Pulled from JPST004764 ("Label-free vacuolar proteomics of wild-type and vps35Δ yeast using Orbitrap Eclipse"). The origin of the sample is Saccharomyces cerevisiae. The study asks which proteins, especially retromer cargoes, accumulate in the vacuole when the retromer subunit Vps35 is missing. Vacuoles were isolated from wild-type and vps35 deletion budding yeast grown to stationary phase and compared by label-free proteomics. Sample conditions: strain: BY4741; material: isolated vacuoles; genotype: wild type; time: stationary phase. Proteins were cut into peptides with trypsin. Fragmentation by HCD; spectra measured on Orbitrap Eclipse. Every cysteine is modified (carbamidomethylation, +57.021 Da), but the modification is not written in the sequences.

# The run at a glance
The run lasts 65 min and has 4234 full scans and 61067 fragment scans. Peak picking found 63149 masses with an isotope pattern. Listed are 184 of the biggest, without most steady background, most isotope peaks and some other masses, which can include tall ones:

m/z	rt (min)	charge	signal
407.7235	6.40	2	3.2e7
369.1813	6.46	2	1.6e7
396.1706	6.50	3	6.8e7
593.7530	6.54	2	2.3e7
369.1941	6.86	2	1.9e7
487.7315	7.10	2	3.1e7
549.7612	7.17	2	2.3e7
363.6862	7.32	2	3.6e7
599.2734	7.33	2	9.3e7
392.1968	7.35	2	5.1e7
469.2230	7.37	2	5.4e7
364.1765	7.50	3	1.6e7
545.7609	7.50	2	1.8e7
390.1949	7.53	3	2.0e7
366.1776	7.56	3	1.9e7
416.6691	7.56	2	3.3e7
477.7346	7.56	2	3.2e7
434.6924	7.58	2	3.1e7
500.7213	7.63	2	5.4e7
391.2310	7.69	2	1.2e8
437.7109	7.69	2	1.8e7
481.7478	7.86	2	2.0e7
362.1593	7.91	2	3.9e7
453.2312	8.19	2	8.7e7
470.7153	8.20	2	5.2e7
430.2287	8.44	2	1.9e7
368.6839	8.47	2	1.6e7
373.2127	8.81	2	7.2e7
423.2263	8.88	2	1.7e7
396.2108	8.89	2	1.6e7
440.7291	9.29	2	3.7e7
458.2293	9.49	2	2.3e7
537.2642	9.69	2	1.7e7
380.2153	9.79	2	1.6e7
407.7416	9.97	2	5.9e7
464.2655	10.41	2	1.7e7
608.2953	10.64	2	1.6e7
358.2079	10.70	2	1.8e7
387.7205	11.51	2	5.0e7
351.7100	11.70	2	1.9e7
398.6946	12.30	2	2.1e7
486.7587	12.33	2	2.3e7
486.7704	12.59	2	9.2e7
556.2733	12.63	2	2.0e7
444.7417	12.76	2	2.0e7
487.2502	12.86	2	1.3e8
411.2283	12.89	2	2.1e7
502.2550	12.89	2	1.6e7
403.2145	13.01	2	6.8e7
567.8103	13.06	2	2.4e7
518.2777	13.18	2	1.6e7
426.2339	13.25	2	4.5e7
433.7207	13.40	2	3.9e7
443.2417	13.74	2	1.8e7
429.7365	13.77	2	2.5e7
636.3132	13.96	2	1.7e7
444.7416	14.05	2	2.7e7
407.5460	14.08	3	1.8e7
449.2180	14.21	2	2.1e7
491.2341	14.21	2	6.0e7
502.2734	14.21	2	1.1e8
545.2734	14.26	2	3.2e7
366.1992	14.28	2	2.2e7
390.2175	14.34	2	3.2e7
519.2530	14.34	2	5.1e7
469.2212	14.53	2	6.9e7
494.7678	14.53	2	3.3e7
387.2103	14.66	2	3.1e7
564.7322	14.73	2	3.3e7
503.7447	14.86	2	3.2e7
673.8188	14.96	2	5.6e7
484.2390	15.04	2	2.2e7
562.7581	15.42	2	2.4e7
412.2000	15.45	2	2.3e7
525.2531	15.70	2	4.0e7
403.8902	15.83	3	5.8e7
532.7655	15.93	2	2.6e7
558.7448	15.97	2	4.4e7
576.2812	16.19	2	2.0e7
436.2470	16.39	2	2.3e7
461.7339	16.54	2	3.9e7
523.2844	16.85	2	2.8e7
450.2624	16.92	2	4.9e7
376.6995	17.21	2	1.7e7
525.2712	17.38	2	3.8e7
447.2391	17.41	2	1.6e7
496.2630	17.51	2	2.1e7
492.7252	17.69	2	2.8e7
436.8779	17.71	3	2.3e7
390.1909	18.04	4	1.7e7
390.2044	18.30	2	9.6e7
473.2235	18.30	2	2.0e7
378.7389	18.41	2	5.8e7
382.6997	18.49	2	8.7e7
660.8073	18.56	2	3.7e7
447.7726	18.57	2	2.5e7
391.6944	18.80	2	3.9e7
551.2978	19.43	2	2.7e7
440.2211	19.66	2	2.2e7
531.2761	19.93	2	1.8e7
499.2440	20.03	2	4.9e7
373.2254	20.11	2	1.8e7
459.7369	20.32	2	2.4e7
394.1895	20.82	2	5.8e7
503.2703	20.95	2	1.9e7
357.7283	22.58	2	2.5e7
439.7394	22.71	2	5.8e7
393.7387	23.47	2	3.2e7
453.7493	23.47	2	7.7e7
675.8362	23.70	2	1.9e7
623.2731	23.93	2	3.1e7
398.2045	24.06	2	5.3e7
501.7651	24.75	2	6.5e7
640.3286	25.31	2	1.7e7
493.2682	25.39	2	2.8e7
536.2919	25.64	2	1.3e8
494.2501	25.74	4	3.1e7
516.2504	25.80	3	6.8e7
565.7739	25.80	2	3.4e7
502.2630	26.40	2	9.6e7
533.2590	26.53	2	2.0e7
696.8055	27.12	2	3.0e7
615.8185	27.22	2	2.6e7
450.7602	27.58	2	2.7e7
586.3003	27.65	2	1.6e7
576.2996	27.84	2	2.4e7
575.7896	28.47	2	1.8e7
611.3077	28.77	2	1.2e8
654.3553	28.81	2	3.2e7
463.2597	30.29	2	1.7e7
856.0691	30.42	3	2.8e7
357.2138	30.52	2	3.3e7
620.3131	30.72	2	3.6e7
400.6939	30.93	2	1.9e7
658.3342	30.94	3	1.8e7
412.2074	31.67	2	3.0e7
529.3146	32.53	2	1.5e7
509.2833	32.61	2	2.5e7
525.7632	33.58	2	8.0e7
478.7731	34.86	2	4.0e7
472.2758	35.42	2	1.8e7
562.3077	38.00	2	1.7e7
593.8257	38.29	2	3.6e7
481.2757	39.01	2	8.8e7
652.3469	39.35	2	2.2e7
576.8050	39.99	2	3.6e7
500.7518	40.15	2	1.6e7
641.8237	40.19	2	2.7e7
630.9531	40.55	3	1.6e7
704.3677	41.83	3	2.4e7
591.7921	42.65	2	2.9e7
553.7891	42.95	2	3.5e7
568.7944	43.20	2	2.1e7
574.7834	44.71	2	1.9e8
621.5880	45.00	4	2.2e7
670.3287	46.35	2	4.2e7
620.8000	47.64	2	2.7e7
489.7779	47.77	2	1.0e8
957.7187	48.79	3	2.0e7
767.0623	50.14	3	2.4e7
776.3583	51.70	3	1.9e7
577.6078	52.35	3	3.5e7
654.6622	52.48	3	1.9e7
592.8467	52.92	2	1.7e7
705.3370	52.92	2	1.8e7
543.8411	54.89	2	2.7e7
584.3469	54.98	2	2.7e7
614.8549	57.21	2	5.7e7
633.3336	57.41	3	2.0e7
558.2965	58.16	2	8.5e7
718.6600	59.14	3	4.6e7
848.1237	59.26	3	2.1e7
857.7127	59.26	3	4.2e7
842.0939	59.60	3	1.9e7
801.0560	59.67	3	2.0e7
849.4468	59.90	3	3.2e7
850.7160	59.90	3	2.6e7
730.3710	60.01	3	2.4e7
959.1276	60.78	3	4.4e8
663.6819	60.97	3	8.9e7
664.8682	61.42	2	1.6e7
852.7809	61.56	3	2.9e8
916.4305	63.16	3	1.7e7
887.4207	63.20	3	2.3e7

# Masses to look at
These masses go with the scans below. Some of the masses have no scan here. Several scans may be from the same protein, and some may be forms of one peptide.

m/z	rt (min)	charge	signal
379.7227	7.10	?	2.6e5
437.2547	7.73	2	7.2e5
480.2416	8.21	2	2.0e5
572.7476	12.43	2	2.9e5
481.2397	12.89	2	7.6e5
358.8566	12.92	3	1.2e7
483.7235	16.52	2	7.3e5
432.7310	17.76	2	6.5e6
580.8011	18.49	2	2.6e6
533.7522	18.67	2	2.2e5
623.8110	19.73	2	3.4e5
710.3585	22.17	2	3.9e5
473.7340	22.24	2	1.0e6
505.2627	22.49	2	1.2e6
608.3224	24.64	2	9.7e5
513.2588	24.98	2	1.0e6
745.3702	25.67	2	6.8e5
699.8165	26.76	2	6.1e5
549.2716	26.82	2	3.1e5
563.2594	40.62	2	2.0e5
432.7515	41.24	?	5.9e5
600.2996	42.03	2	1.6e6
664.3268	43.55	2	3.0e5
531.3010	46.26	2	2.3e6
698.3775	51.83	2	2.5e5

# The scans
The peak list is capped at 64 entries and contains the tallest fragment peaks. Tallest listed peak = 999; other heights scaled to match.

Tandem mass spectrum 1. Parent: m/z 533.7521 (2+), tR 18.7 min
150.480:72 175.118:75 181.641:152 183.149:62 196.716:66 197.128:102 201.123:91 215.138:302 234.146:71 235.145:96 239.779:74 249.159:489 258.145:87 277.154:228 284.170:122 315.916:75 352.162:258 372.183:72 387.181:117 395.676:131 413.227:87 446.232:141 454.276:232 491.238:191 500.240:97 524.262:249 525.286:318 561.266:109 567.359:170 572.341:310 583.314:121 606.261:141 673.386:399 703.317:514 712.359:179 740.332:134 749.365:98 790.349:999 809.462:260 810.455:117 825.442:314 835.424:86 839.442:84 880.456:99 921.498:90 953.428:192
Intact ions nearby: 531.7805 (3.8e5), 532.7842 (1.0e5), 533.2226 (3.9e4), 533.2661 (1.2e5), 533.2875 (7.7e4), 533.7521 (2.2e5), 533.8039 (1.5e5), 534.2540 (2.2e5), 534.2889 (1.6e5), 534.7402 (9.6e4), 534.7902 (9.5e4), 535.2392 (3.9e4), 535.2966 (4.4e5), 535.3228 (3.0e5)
Ions assigned: [(175.118, "y1"), (491.238, "y4"), (606.261, "y5"), (703.317, "y6"), (352.162, "y6²⁺"), (790.349, "y7"), (395.676, "y7²⁺"), (277.154, "b2"), (249.159, "a2")]
Proposed peptide: LYSPDCGVR, probability 99%

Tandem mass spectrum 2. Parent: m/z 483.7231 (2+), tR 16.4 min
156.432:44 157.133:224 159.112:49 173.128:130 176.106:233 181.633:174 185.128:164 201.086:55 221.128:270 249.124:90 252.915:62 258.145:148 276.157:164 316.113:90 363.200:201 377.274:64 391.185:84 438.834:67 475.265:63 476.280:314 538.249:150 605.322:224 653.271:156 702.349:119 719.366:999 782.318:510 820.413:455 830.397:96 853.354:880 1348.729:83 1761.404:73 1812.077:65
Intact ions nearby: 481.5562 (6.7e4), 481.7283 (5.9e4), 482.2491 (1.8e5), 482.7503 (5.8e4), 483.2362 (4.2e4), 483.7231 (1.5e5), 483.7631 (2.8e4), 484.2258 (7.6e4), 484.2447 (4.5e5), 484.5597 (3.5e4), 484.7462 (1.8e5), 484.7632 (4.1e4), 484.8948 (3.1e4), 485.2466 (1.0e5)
Ions assigned: [(276.157, "y2"), (391.185, "y3"), (538.249, "y4"), (653.271, "y5"), (782.318, "y6"), (853.354, "y7"), (185.128, "b2"), (258.145, "y2-H2O"), (157.133, "a2"), (316.113, "internal-AED")]
Proposed peptide: IAEDFDEK, probability 99%

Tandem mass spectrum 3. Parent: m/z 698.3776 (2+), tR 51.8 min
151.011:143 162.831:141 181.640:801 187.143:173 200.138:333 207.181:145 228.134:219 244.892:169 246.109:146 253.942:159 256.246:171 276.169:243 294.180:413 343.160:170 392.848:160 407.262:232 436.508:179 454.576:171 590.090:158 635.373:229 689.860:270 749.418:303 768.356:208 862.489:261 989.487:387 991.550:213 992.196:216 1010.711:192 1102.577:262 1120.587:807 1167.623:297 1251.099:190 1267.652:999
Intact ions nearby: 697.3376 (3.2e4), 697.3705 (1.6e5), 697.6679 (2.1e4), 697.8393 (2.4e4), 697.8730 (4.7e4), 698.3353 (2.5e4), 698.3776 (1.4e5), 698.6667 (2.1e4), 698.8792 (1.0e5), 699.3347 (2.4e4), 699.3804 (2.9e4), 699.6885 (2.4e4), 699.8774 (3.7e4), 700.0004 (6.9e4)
Ions assigned: [(294.180, "y2"), (407.262, "y3"), (635.373, "y5"), (749.418, "y6"), (862.489, "y7"), (991.550, "y8"), (1120.587, "y9"), (1267.652, "y10"), (276.169, "b2"), (989.487, "b8"), (1102.577, "b9"), (689.860, "precursor-NH3²⁺"), (200.138, "internal-LN-CO"), (228.134, "internal-LN"), (343.160, "internal-NLD")]
Proposed peptide: KFEELNLDLFK, probability 99%

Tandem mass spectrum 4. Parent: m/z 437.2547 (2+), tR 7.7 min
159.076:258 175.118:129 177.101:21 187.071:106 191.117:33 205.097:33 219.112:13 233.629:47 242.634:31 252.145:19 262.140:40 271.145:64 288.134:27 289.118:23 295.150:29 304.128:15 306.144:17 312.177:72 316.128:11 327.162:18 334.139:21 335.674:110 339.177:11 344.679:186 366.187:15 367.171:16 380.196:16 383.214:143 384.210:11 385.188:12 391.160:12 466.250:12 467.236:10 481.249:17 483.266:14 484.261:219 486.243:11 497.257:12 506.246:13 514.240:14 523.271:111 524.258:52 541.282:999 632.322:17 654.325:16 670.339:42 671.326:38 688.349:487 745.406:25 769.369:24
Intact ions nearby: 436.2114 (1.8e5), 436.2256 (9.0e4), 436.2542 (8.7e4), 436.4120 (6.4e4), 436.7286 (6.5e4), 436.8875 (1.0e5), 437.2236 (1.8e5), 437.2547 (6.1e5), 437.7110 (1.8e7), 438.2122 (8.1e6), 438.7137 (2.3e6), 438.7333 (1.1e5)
Ions assigned: [(262.140, "y2"), (252.145, "y4²⁺"), (632.322, "y5"), (745.406, "y6")]
Proposed peptide: KLELQDK, probability 60%

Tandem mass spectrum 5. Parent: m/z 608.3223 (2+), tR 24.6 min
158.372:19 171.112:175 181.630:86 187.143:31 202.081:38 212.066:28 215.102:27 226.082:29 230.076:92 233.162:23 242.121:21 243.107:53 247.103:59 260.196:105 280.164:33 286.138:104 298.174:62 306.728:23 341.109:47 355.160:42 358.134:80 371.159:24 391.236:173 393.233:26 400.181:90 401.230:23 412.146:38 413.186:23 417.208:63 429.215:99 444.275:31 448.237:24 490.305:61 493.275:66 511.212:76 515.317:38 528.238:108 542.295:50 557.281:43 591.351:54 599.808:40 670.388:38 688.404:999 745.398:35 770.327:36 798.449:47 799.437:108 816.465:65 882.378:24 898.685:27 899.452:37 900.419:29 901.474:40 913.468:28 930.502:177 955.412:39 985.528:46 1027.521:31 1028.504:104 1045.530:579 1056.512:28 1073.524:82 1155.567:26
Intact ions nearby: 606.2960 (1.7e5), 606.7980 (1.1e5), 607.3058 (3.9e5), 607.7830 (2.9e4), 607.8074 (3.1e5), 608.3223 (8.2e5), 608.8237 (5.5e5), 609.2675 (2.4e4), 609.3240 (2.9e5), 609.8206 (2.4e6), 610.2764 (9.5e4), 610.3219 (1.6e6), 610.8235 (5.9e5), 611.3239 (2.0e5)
Ions assigned: [(260.196, "y2"), (391.236, "y3"), (490.305, "y4"), (591.351, "y5"), (688.404, "y6"), (816.465, "y7"), (930.502, "y8"), (1045.530, "y9"), (171.112, "b2"), (286.138, "b3"), (400.181, "b4"), (528.238, "b5"), (670.388, "y6-H2O"), (798.449, "y7-H2O"), (799.437, "y7-NH3"), (1027.521, "y9-H2O"), (1028.504, "y9-NH3"), (511.212, "b5-NH3"), (599.808, "precursor-NH3²⁺"), (202.081, "internal-DN-CO"), (215.102, "internal-VD"), (230.076, "internal-DN"), (243.107, "internal-NQ"), (280.164, "internal-PTV-H2O"), (298.174, "internal-PTV"), (358.134, "internal-DNQ"), (429.215, "internal-PTVM"), (542.295, "internal-PTVMI")]
Proposed peptide: AVDNQPTVMIK, probability 99%

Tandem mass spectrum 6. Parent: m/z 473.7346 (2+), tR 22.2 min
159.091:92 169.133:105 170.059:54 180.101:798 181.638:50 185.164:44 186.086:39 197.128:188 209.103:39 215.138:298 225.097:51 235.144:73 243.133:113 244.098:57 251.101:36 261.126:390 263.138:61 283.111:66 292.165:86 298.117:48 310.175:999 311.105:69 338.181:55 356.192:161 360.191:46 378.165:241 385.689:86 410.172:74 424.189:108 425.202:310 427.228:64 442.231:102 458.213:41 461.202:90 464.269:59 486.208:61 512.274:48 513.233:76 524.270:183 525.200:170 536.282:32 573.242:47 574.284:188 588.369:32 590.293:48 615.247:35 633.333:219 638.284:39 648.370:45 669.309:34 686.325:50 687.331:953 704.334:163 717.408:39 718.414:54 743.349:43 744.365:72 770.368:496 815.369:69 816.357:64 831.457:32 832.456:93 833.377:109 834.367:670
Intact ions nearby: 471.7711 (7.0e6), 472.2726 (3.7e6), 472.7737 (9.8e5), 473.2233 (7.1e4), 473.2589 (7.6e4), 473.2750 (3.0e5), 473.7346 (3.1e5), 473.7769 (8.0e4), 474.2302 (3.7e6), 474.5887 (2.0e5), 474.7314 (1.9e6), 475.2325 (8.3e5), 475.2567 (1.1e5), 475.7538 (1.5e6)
Ions assigned: [(356.192, "y3"), (427.228, "y4"), (590.293, "y5"), (704.334, "y6"), (833.377, "y7"), (243.133, "b2"), (815.369, "b7"), (338.181, "y3-H2O"), (686.325, "y6-H2O"), (816.357, "y7-NH3"), (215.138, "a2")]
Proposed peptide: LENYAHSL, probability 90%

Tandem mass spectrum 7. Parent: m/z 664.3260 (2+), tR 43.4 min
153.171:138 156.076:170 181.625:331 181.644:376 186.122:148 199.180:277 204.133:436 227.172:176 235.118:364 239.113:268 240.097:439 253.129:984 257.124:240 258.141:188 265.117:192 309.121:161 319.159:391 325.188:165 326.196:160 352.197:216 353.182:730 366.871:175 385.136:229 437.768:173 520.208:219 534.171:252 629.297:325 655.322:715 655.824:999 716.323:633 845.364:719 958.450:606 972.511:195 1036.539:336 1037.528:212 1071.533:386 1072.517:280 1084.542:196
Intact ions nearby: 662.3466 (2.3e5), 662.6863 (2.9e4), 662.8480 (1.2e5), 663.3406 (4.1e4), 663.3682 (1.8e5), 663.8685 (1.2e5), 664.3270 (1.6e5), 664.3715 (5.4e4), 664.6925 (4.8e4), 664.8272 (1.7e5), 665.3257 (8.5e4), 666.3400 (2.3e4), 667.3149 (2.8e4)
Ions assigned: [(204.133, "y2"), (319.159, "y3"), (629.297, "y5"), (716.323, "y6"), (845.364, "y7"), (958.450, "y8"), (1071.533, "y9"), (257.124, "b2"), (186.122, "y2-H2O"), (239.113, "b2-H2O"), (240.097, "b2-NH3"), (352.197, "b3-H2O"), (353.182, "b3-NH3"), (655.322, "precursor-H2O²⁺"), (655.824, "precursor-H2O²⁺ M+1")]
Proposed peptide: QQLLESYFDGK, probability 99%

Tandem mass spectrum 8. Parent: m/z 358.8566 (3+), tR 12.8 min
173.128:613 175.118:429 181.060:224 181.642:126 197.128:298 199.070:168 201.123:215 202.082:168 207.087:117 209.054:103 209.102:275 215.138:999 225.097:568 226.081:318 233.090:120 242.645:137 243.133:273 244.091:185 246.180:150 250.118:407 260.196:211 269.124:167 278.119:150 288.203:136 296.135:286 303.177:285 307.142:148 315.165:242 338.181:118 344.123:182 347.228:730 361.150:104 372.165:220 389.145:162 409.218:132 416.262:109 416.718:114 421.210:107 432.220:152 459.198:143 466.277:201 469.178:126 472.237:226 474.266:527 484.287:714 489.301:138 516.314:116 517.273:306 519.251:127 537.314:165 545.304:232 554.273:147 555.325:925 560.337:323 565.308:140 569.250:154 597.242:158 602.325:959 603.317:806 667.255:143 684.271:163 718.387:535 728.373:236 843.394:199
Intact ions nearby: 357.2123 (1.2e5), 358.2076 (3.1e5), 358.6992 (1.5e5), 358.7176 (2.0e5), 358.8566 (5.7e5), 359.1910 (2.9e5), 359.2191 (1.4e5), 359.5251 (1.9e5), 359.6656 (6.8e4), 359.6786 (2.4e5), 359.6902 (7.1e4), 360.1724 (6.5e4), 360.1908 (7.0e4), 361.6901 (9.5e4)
Relative to scan 6, the neutral mass is about 128.09 Da heavier. Recurring here: that scan's b2. Moved by the same mass: scan 6's y3 to 484.287 (y4 here), y4 to 555.325 (y5 here), y5 to 718.387 (y6 here).
Ions assigned: [(260.196, "y2"), (347.228, "y3"), (484.287, "y4"), (242.645, "y4²⁺"), (555.325, "y5"), (718.387, "y6"), (416.718, "y7²⁺"), (243.133, "b2"), (466.277, "y4-H2O"), (537.314, "y5-H2O"), (472.237, "y8-H2O²⁺"), (215.138, "a2"), (296.135, "internal-AHS"), (338.181, "internal-HSL"), (372.165, "internal-YAH"), (409.218, "internal-AHSL"), (459.198, "internal-YAHS")]
Proposed peptide: LENYAHSLK, probability 99%

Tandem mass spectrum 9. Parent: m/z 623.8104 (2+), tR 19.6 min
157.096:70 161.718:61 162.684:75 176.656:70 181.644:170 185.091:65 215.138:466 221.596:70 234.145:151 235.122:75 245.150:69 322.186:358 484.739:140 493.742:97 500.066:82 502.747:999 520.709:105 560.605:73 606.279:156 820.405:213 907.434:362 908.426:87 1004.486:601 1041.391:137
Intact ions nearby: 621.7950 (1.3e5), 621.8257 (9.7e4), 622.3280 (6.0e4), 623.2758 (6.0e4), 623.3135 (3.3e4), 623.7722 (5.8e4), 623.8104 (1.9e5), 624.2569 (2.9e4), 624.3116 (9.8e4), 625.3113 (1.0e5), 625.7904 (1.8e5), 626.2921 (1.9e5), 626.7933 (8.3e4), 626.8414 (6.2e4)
Ions assigned: [(234.145, "y2"), (606.279, "y5"), (820.405, "y7"), (907.434, "y8"), (1004.486, "y9"), (502.747, "y9²⁺"), (493.742, "y9-H2O²⁺"), (215.138, "a2"), (157.096, "internal-PS-CO"), (185.091, "internal-PS")]
Proposed peptide: EIPSTLNEESK, probability 99%

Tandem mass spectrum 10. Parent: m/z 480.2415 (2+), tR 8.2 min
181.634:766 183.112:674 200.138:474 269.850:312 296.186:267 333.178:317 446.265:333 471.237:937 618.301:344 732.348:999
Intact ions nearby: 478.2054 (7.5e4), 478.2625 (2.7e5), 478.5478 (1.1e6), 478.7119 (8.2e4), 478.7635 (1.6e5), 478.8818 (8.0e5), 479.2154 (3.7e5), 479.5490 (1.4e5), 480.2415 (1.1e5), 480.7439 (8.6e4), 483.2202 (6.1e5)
Ions assigned: [(333.178, "y3"), (446.265, "y4"), (618.301, "y6"), (732.348, "y7"), (200.138, "a2"), (471.237, "precursor-H2O²⁺")]
Proposed peptide: QVNGDLGEK, probability 99%

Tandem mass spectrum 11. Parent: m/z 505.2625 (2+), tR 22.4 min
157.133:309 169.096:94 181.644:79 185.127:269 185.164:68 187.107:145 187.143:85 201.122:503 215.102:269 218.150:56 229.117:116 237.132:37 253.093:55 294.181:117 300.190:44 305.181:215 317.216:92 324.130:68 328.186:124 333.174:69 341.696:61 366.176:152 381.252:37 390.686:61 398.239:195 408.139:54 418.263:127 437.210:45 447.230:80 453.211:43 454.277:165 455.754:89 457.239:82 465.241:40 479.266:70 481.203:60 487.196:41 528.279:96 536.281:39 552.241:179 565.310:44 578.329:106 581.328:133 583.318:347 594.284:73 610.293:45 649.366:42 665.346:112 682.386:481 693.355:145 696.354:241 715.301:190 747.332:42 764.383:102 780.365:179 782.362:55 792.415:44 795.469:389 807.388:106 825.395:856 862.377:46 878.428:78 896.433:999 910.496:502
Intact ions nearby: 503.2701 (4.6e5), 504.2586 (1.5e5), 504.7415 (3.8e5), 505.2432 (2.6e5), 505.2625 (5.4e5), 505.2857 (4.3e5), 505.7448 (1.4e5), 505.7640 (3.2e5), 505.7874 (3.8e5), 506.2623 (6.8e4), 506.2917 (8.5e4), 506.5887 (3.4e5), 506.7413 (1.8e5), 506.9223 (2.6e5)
Ions assigned: [(305.181, "y3"), (418.263, "y4"), (581.328, "y5"), (696.354, "y6"), (825.395, "y7"), (896.433, "y8"), (185.127, "b2"), (201.122, "y4-NH3²⁺"), (807.388, "y7-H2O"), (878.428, "y8-H2O"), (157.133, "a2"), (408.139, "internal-EDY")]
Proposed peptide: IAEDYLGTK, probability 99%

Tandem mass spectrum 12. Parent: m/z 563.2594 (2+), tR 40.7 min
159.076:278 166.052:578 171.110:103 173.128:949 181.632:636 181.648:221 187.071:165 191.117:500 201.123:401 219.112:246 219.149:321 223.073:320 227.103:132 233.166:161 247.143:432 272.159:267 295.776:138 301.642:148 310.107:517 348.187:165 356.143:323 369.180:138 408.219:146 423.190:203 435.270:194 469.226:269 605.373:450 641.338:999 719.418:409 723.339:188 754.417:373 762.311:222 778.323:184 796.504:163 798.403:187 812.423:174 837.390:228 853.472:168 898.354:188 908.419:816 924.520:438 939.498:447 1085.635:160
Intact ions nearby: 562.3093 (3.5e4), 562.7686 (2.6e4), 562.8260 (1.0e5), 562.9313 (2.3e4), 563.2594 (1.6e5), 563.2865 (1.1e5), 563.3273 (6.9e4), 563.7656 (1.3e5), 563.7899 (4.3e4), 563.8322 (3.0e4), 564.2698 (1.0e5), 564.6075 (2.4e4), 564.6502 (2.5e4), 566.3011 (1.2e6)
Ions assigned: [(166.052, "y1"), (223.073, "y2"), (310.107, "y3"), (423.190, "y4"), (778.323, "y7"), (247.143, "b2"), (348.187, "b3"), (159.076, "y2-CH4SO"), (798.403, "b7-H2O"), (219.149, "a2"), (356.143, "internal-PEE"), (469.226, "internal-PEEI")]
Proposed peptide: VFTPEEISGM[Oxidation], probability 99%

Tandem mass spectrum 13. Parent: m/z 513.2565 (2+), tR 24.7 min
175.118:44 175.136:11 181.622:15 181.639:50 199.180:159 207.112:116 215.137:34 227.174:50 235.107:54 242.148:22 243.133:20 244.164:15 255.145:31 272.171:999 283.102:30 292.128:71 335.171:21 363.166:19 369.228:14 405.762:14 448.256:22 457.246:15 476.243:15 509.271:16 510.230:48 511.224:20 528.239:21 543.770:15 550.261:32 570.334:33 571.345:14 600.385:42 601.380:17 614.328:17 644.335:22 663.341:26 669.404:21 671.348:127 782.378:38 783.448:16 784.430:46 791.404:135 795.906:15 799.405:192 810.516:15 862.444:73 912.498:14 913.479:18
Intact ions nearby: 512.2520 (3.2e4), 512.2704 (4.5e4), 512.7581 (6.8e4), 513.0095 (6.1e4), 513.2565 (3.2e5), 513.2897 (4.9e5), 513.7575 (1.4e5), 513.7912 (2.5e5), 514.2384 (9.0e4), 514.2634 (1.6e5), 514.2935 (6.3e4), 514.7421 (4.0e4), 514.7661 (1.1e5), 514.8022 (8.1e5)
Ions assigned: [(175.118, "y1"), (272.171, "y2"), (550.261, "y4"), (663.341, "y5"), (791.404, "y7"), (862.444, "y8"), (235.107, "b2"), (292.128, "b3"), (363.166, "b4"), (476.243, "b5"), (255.145, "y2-NH3"), (207.112, "a2"), (335.171, "a4"), (448.256, "a5"), (242.148, "internal-GAL")]
Proposed peptide: YAGALYDPR, probability 99%

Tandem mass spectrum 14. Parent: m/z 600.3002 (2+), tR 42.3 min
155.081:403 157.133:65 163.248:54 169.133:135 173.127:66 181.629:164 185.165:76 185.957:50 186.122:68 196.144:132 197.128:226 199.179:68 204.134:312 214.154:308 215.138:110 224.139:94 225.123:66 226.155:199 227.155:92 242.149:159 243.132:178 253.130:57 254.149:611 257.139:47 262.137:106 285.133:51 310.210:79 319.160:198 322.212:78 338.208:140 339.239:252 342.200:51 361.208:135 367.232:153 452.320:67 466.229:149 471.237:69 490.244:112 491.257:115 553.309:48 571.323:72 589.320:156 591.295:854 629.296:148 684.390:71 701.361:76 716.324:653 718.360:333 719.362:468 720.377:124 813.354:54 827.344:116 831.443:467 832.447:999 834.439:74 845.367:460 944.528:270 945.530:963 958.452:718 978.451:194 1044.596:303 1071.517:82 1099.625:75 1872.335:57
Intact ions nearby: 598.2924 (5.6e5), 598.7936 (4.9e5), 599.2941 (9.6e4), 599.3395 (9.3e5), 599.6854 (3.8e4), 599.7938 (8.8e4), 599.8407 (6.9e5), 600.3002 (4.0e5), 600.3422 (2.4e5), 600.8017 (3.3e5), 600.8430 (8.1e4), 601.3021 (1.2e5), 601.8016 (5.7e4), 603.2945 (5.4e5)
Against scan 7, the neutral mass is about 128.05 Da lighter. Shared peaks include scan 7's y2, y3, y5, y6, y7 and y8.
Ions assigned: [(204.134, "y2"), (319.160, "y3"), (466.229, "y4"), (629.296, "y5"), (716.324, "y6"), (845.367, "y7"), (958.452, "y8"), (242.149, "b2"), (186.122, "y2-H2O"), (224.139, "b2-H2O"), (225.123, "b2-NH3"), (338.208, "b3-NH3"), (978.451, "b8-H2O"), (214.154, "a2"), (591.295, "precursor-H2O²⁺")]
Proposed peptide: QLLESYFDGK, probability 99%

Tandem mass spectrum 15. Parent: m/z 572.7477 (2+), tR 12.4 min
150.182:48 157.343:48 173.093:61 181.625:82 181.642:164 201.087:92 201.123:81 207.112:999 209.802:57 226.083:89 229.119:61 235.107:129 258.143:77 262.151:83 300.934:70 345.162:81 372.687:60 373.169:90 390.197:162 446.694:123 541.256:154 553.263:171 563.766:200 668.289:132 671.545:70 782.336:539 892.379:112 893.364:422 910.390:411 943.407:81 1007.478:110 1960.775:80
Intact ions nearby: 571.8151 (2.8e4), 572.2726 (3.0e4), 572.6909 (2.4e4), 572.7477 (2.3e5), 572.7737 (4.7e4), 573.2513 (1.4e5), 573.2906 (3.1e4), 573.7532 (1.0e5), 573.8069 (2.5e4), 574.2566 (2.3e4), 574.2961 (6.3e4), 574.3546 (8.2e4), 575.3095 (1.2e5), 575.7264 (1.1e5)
Ions assigned: [(390.197, "y3"), (553.263, "y4"), (668.289, "y5"), (782.336, "y6"), (910.390, "y7"), (235.107, "b2"), (258.143, "y2-H2O"), (373.169, "y3-NH3"), (892.379, "y7-H2O"), (893.364, "y7-NH3"), (446.694, "y7-H2O²⁺"), (207.112, "a2")]
Proposed peptide: SFQNDYNEK, probability 99%

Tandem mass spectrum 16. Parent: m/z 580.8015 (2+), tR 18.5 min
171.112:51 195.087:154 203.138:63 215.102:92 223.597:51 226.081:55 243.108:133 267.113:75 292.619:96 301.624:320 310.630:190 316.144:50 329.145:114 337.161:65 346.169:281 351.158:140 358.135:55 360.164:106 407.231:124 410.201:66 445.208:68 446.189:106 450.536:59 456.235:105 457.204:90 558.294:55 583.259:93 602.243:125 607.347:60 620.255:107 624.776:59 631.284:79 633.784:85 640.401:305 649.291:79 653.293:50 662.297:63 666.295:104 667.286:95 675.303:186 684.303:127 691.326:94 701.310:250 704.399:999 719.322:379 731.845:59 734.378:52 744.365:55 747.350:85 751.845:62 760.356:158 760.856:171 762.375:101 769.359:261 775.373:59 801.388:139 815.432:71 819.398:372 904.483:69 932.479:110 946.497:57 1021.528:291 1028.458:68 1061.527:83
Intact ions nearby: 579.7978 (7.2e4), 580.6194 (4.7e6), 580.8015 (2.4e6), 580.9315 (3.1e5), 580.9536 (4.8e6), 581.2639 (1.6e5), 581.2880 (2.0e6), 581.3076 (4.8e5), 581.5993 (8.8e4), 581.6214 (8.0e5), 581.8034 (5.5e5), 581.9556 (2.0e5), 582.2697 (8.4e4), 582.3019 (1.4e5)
Ions assigned: [(407.231, "y3"), (607.347, "y5"), (704.399, "y6"), (946.497, "y8"), (1061.527, "y9"), (215.102, "b2"), (329.145, "b3"), (457.204, "b4"), (640.401, "y6-CH4SO"), (815.432, "y7-NH3"), (358.135, "internal-DNQ"), (445.208, "internal-PTVM[Oxidation]"), (558.294, "internal-PTVM[Oxidation]I")]
Proposed peptide: VDNQPTVM[Oxidation]IK, probability 99%

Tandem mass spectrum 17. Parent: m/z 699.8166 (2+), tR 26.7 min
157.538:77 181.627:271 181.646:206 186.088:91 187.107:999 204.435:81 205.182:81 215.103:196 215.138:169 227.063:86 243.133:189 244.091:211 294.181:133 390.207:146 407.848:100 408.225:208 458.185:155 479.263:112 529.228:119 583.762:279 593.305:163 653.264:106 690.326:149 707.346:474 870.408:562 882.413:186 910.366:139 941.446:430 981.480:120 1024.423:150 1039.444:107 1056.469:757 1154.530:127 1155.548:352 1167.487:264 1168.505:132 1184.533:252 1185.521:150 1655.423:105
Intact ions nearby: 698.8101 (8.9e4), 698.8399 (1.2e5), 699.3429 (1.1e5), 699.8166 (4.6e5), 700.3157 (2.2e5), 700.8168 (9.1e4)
Ions assigned: [(294.181, "y2"), (408.225, "y3"), (479.263, "y4"), (593.305, "y5"), (707.346, "y6"), (870.408, "y7"), (941.446, "y8"), (1056.469, "y9"), (1184.533, "y10"), (215.103, "b2"), (458.185, "b4"), (529.228, "b5"), (690.326, "y6-NH3"), (1039.444, "y9-NH3"), (583.762, "y10-H2O²⁺"), (187.107, "a2"), (186.088, "internal-NA"), (244.091, "internal-QD")]
Proposed peptide: DVQDAYNNANFK, probability 99%

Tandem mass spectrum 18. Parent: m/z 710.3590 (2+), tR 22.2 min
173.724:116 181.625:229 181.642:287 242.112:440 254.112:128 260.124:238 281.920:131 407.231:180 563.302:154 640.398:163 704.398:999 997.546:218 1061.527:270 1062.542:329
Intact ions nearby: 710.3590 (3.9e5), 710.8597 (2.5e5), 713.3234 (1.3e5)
Compared with scan 16, this peptide measures about 259.12 Da heavier. Recurring here: scan 16's y3, y6 and y9.
Ions assigned: [(407.231, "y3"), (704.398, "y6"), (1061.527, "y9"), (260.124, "b3"), (640.398, "y6-CH4SO"), (242.112, "b3-H2O")]
Proposed peptide: STAVDNQPTVM[Oxidation]IK, probability 90%

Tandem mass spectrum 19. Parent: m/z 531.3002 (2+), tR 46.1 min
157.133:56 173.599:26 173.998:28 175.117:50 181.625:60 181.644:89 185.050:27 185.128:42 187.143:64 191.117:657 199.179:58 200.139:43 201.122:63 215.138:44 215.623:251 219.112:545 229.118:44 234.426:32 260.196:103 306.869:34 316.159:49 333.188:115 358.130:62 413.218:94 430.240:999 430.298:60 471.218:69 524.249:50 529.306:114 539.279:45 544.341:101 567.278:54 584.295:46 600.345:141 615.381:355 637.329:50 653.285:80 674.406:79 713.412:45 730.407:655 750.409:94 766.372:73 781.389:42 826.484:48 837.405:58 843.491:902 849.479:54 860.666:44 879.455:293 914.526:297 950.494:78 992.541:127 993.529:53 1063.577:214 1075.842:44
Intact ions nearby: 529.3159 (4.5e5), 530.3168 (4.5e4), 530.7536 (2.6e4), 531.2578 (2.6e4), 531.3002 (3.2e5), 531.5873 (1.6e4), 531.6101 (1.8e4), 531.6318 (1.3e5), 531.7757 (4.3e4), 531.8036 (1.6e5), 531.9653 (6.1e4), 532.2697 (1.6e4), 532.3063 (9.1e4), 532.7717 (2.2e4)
Ions assigned: [(260.196, "y2"), (430.298, "y4"), (544.341, "y5"), (615.381, "y6"), (730.407, "y7"), (843.491, "y8"), (914.526, "y9"), (219.112, "b2"), (191.117, "a2"), (157.133, "internal-AL-CO"), (185.128, "internal-AL"), (201.122, "internal-LD-CO"), (229.118, "internal-LD")]
Proposed peptide: FALDANGILK, probability 99%

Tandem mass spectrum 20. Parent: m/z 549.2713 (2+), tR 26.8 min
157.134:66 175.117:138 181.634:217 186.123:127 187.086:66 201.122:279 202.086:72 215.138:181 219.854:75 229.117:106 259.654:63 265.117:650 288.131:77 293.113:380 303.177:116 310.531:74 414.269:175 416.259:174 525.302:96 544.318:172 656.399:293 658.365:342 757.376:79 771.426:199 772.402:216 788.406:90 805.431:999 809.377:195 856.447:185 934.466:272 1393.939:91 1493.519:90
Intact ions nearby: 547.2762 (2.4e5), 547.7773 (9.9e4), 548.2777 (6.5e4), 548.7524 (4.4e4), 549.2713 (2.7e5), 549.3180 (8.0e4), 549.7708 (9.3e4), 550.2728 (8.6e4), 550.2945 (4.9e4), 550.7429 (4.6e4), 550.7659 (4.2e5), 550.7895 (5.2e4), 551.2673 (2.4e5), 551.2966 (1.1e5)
Ions assigned: [(175.117, "y1"), (303.177, "y2"), (416.259, "y3"), (544.318, "y4"), (658.365, "y5"), (805.431, "y6"), (934.466, "y7"), (293.113, "b2"), (788.406, "y6-NH3"), (265.117, "a2")]
Proposed peptide: YEFNQLQR, probability 99%

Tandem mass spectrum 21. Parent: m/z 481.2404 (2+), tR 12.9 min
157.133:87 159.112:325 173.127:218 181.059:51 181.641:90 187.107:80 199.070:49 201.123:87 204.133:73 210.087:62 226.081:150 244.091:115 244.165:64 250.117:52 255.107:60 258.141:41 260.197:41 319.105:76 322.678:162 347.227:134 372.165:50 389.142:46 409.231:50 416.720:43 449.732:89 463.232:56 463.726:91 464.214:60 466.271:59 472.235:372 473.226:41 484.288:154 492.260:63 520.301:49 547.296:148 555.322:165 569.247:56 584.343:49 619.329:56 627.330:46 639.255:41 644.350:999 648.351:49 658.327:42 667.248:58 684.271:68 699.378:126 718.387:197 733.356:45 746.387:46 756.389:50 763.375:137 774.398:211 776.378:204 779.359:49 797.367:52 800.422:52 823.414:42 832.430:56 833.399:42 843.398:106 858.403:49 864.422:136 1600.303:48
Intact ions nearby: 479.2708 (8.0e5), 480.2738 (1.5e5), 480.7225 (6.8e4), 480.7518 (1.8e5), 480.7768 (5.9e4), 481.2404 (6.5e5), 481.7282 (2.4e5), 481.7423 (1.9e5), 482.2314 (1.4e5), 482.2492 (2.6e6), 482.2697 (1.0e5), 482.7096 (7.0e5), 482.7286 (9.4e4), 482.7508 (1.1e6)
Relative to scan 8, this peptide measures about 113.08 Da lighter. The two peak together, so the shorter may have broken off the longer in the ion source. Shared peaks include that scan's y2, y3, y4, y5, y6 and y7²⁺.
Ions assigned: [(260.197, "y2"), (347.227, "y3"), (484.288, "y4"), (555.322, "y5"), (718.387, "y6"), (832.430, "y7"), (416.720, "y7²⁺"), (244.091, "b2"), (466.271, "y4-H2O"), (226.081, "b2-H2O"), (389.142, "b3-H2O"), (684.271, "b6-H2O"), (797.367, "b7-H2O"), (472.235, "precursor-H2O²⁺"), (372.165, "internal-YAH")]
Proposed peptide: ENYAHSLK, probability 99%

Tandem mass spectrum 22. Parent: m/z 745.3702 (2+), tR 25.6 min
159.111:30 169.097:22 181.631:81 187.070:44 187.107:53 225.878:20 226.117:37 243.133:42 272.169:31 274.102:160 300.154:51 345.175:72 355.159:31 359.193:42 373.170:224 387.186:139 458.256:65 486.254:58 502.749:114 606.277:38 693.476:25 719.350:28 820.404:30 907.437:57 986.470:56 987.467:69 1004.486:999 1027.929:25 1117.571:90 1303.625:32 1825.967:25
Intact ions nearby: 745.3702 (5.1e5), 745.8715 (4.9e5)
Relative to scan 9, the neutral mass is about 243.12 Da heavier. Recurring here: that scan's y5, y7, y8, y9 and y9²⁺.
Ions assigned: [(606.277, "y5"), (719.350, "y6"), (820.404, "y7"), (907.437, "y8"), (1004.486, "y9"), (502.749, "y9²⁺"), (1117.571, "y10"), (1303.625, "y12"), (187.107, "b2"), (373.170, "b4"), (486.254, "b5"), (345.175, "y3-H2O"), (986.470, "y9-H2O"), (987.467, "y9-NH3"), (169.097, "b2-H2O"), (226.117, "b3-H2O"), (355.159, "b4-H2O"), (159.111, "a2"), (187.070, "internal-GE"), (243.133, "internal-EI"), (274.102, "internal-SGE"), (300.154, "internal-GEI"), (387.186, "internal-SGEI")]
Proposed peptide: VSGEIPSTLNEESK, probability 99%

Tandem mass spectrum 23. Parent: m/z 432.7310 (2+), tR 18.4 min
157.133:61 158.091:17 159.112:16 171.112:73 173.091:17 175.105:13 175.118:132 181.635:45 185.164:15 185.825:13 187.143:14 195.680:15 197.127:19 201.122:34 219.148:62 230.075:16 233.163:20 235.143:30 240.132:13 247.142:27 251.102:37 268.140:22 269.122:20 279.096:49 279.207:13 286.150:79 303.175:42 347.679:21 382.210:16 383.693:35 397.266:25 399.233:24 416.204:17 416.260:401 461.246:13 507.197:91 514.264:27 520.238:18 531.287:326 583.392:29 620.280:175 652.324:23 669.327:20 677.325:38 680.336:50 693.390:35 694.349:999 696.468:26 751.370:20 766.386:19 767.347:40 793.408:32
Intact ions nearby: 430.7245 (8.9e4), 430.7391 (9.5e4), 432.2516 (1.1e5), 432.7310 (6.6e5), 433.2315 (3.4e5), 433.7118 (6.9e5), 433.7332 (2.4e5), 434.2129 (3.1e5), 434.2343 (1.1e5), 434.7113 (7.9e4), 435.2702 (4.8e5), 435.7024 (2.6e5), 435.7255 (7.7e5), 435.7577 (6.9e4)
Ions assigned: [(175.118, "y1"), (303.175, "y2"), (416.260, "y3"), (531.287, "y4"), (694.349, "y5"), (347.679, "y5²⁺"), (793.408, "y6"), (171.112, "b2"), (158.091, "y1-NH3"), (286.150, "y2-NH3"), (399.233, "y3-NH3"), (514.264, "y4-NH3"), (677.325, "y5-NH3"), (251.102, "internal-YD-CO"), (279.096, "internal-YD"), (520.238, "internal-YDIQ")]
Proposed peptide: AVYDIQR, probability 99%

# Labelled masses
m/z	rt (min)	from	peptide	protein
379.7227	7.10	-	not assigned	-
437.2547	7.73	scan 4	KLELQDK (uncertain)	DID4, if the peptide is right
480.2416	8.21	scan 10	QVNGDLGEK	KAR2
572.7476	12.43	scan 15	SFQNDYNEK	TUL1
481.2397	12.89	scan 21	ENYAHSLK	KAR2
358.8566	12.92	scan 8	LENYAHSLK	KAR2
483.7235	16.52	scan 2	IAEDFDEK	KAR2
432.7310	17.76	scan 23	AVYDIQR	TUL1
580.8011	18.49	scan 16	VDNQPTVM[Oxidation]IK	KAR2
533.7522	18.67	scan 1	LYSPDCGVR	TUL1
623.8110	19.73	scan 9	EIPSTLNEESK	HSP26
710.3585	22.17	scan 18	STAVDNQPTVM[Oxidation]IK	KAR2
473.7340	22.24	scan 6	LENYAHSL	KAR2
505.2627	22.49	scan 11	IAEDYLGTK	KAR2
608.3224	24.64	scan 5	AVDNQPTVMIK	KAR2
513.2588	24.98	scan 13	YAGALYDPR	HSP26
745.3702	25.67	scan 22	VSGEIPSTLNEESK	HSP26
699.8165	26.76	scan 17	DVQDAYNNANFK	TUL1
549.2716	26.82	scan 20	YEFNQLQR	TUL1
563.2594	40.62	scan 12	VFTPEEISGM[Oxidation]	KAR2
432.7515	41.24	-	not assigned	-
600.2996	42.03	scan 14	QLLESYFDGK	KAR2
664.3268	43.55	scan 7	QQLLESYFDGK	KAR2
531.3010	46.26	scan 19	FALDANGILK	KAR2
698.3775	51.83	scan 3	KFEELNLDLFK	KAR2

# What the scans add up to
- Scans 1, 15, 17, 20 and 23: 5 peptides of Transmembrane E3 ubiquitin-protein ligase 1 (TUL1, P36096). These scans cover residues 31-38, 246-252, 275-283, 309-320 and 370-378 of its 758 residues.
- Scans 2, 3, 5, 6, 7, 8, 10, 11, 12, 14, 16, 18, 19 and 21: 14 peptides of Endoplasmic reticulum chaperone BiP (KAR2, P16474). These scans cover residues 159-168, 176-184, 346-356, 392-402, 472-484, 521-530, 585-593, 595-603 and 631-638 of its 682 residues.
- Scans 9, 13 and 22: 3 peptides of Heat shock protein 26 (HSP26, P15992). These scans cover residues 58-66 and 132-145 of its 214 residues.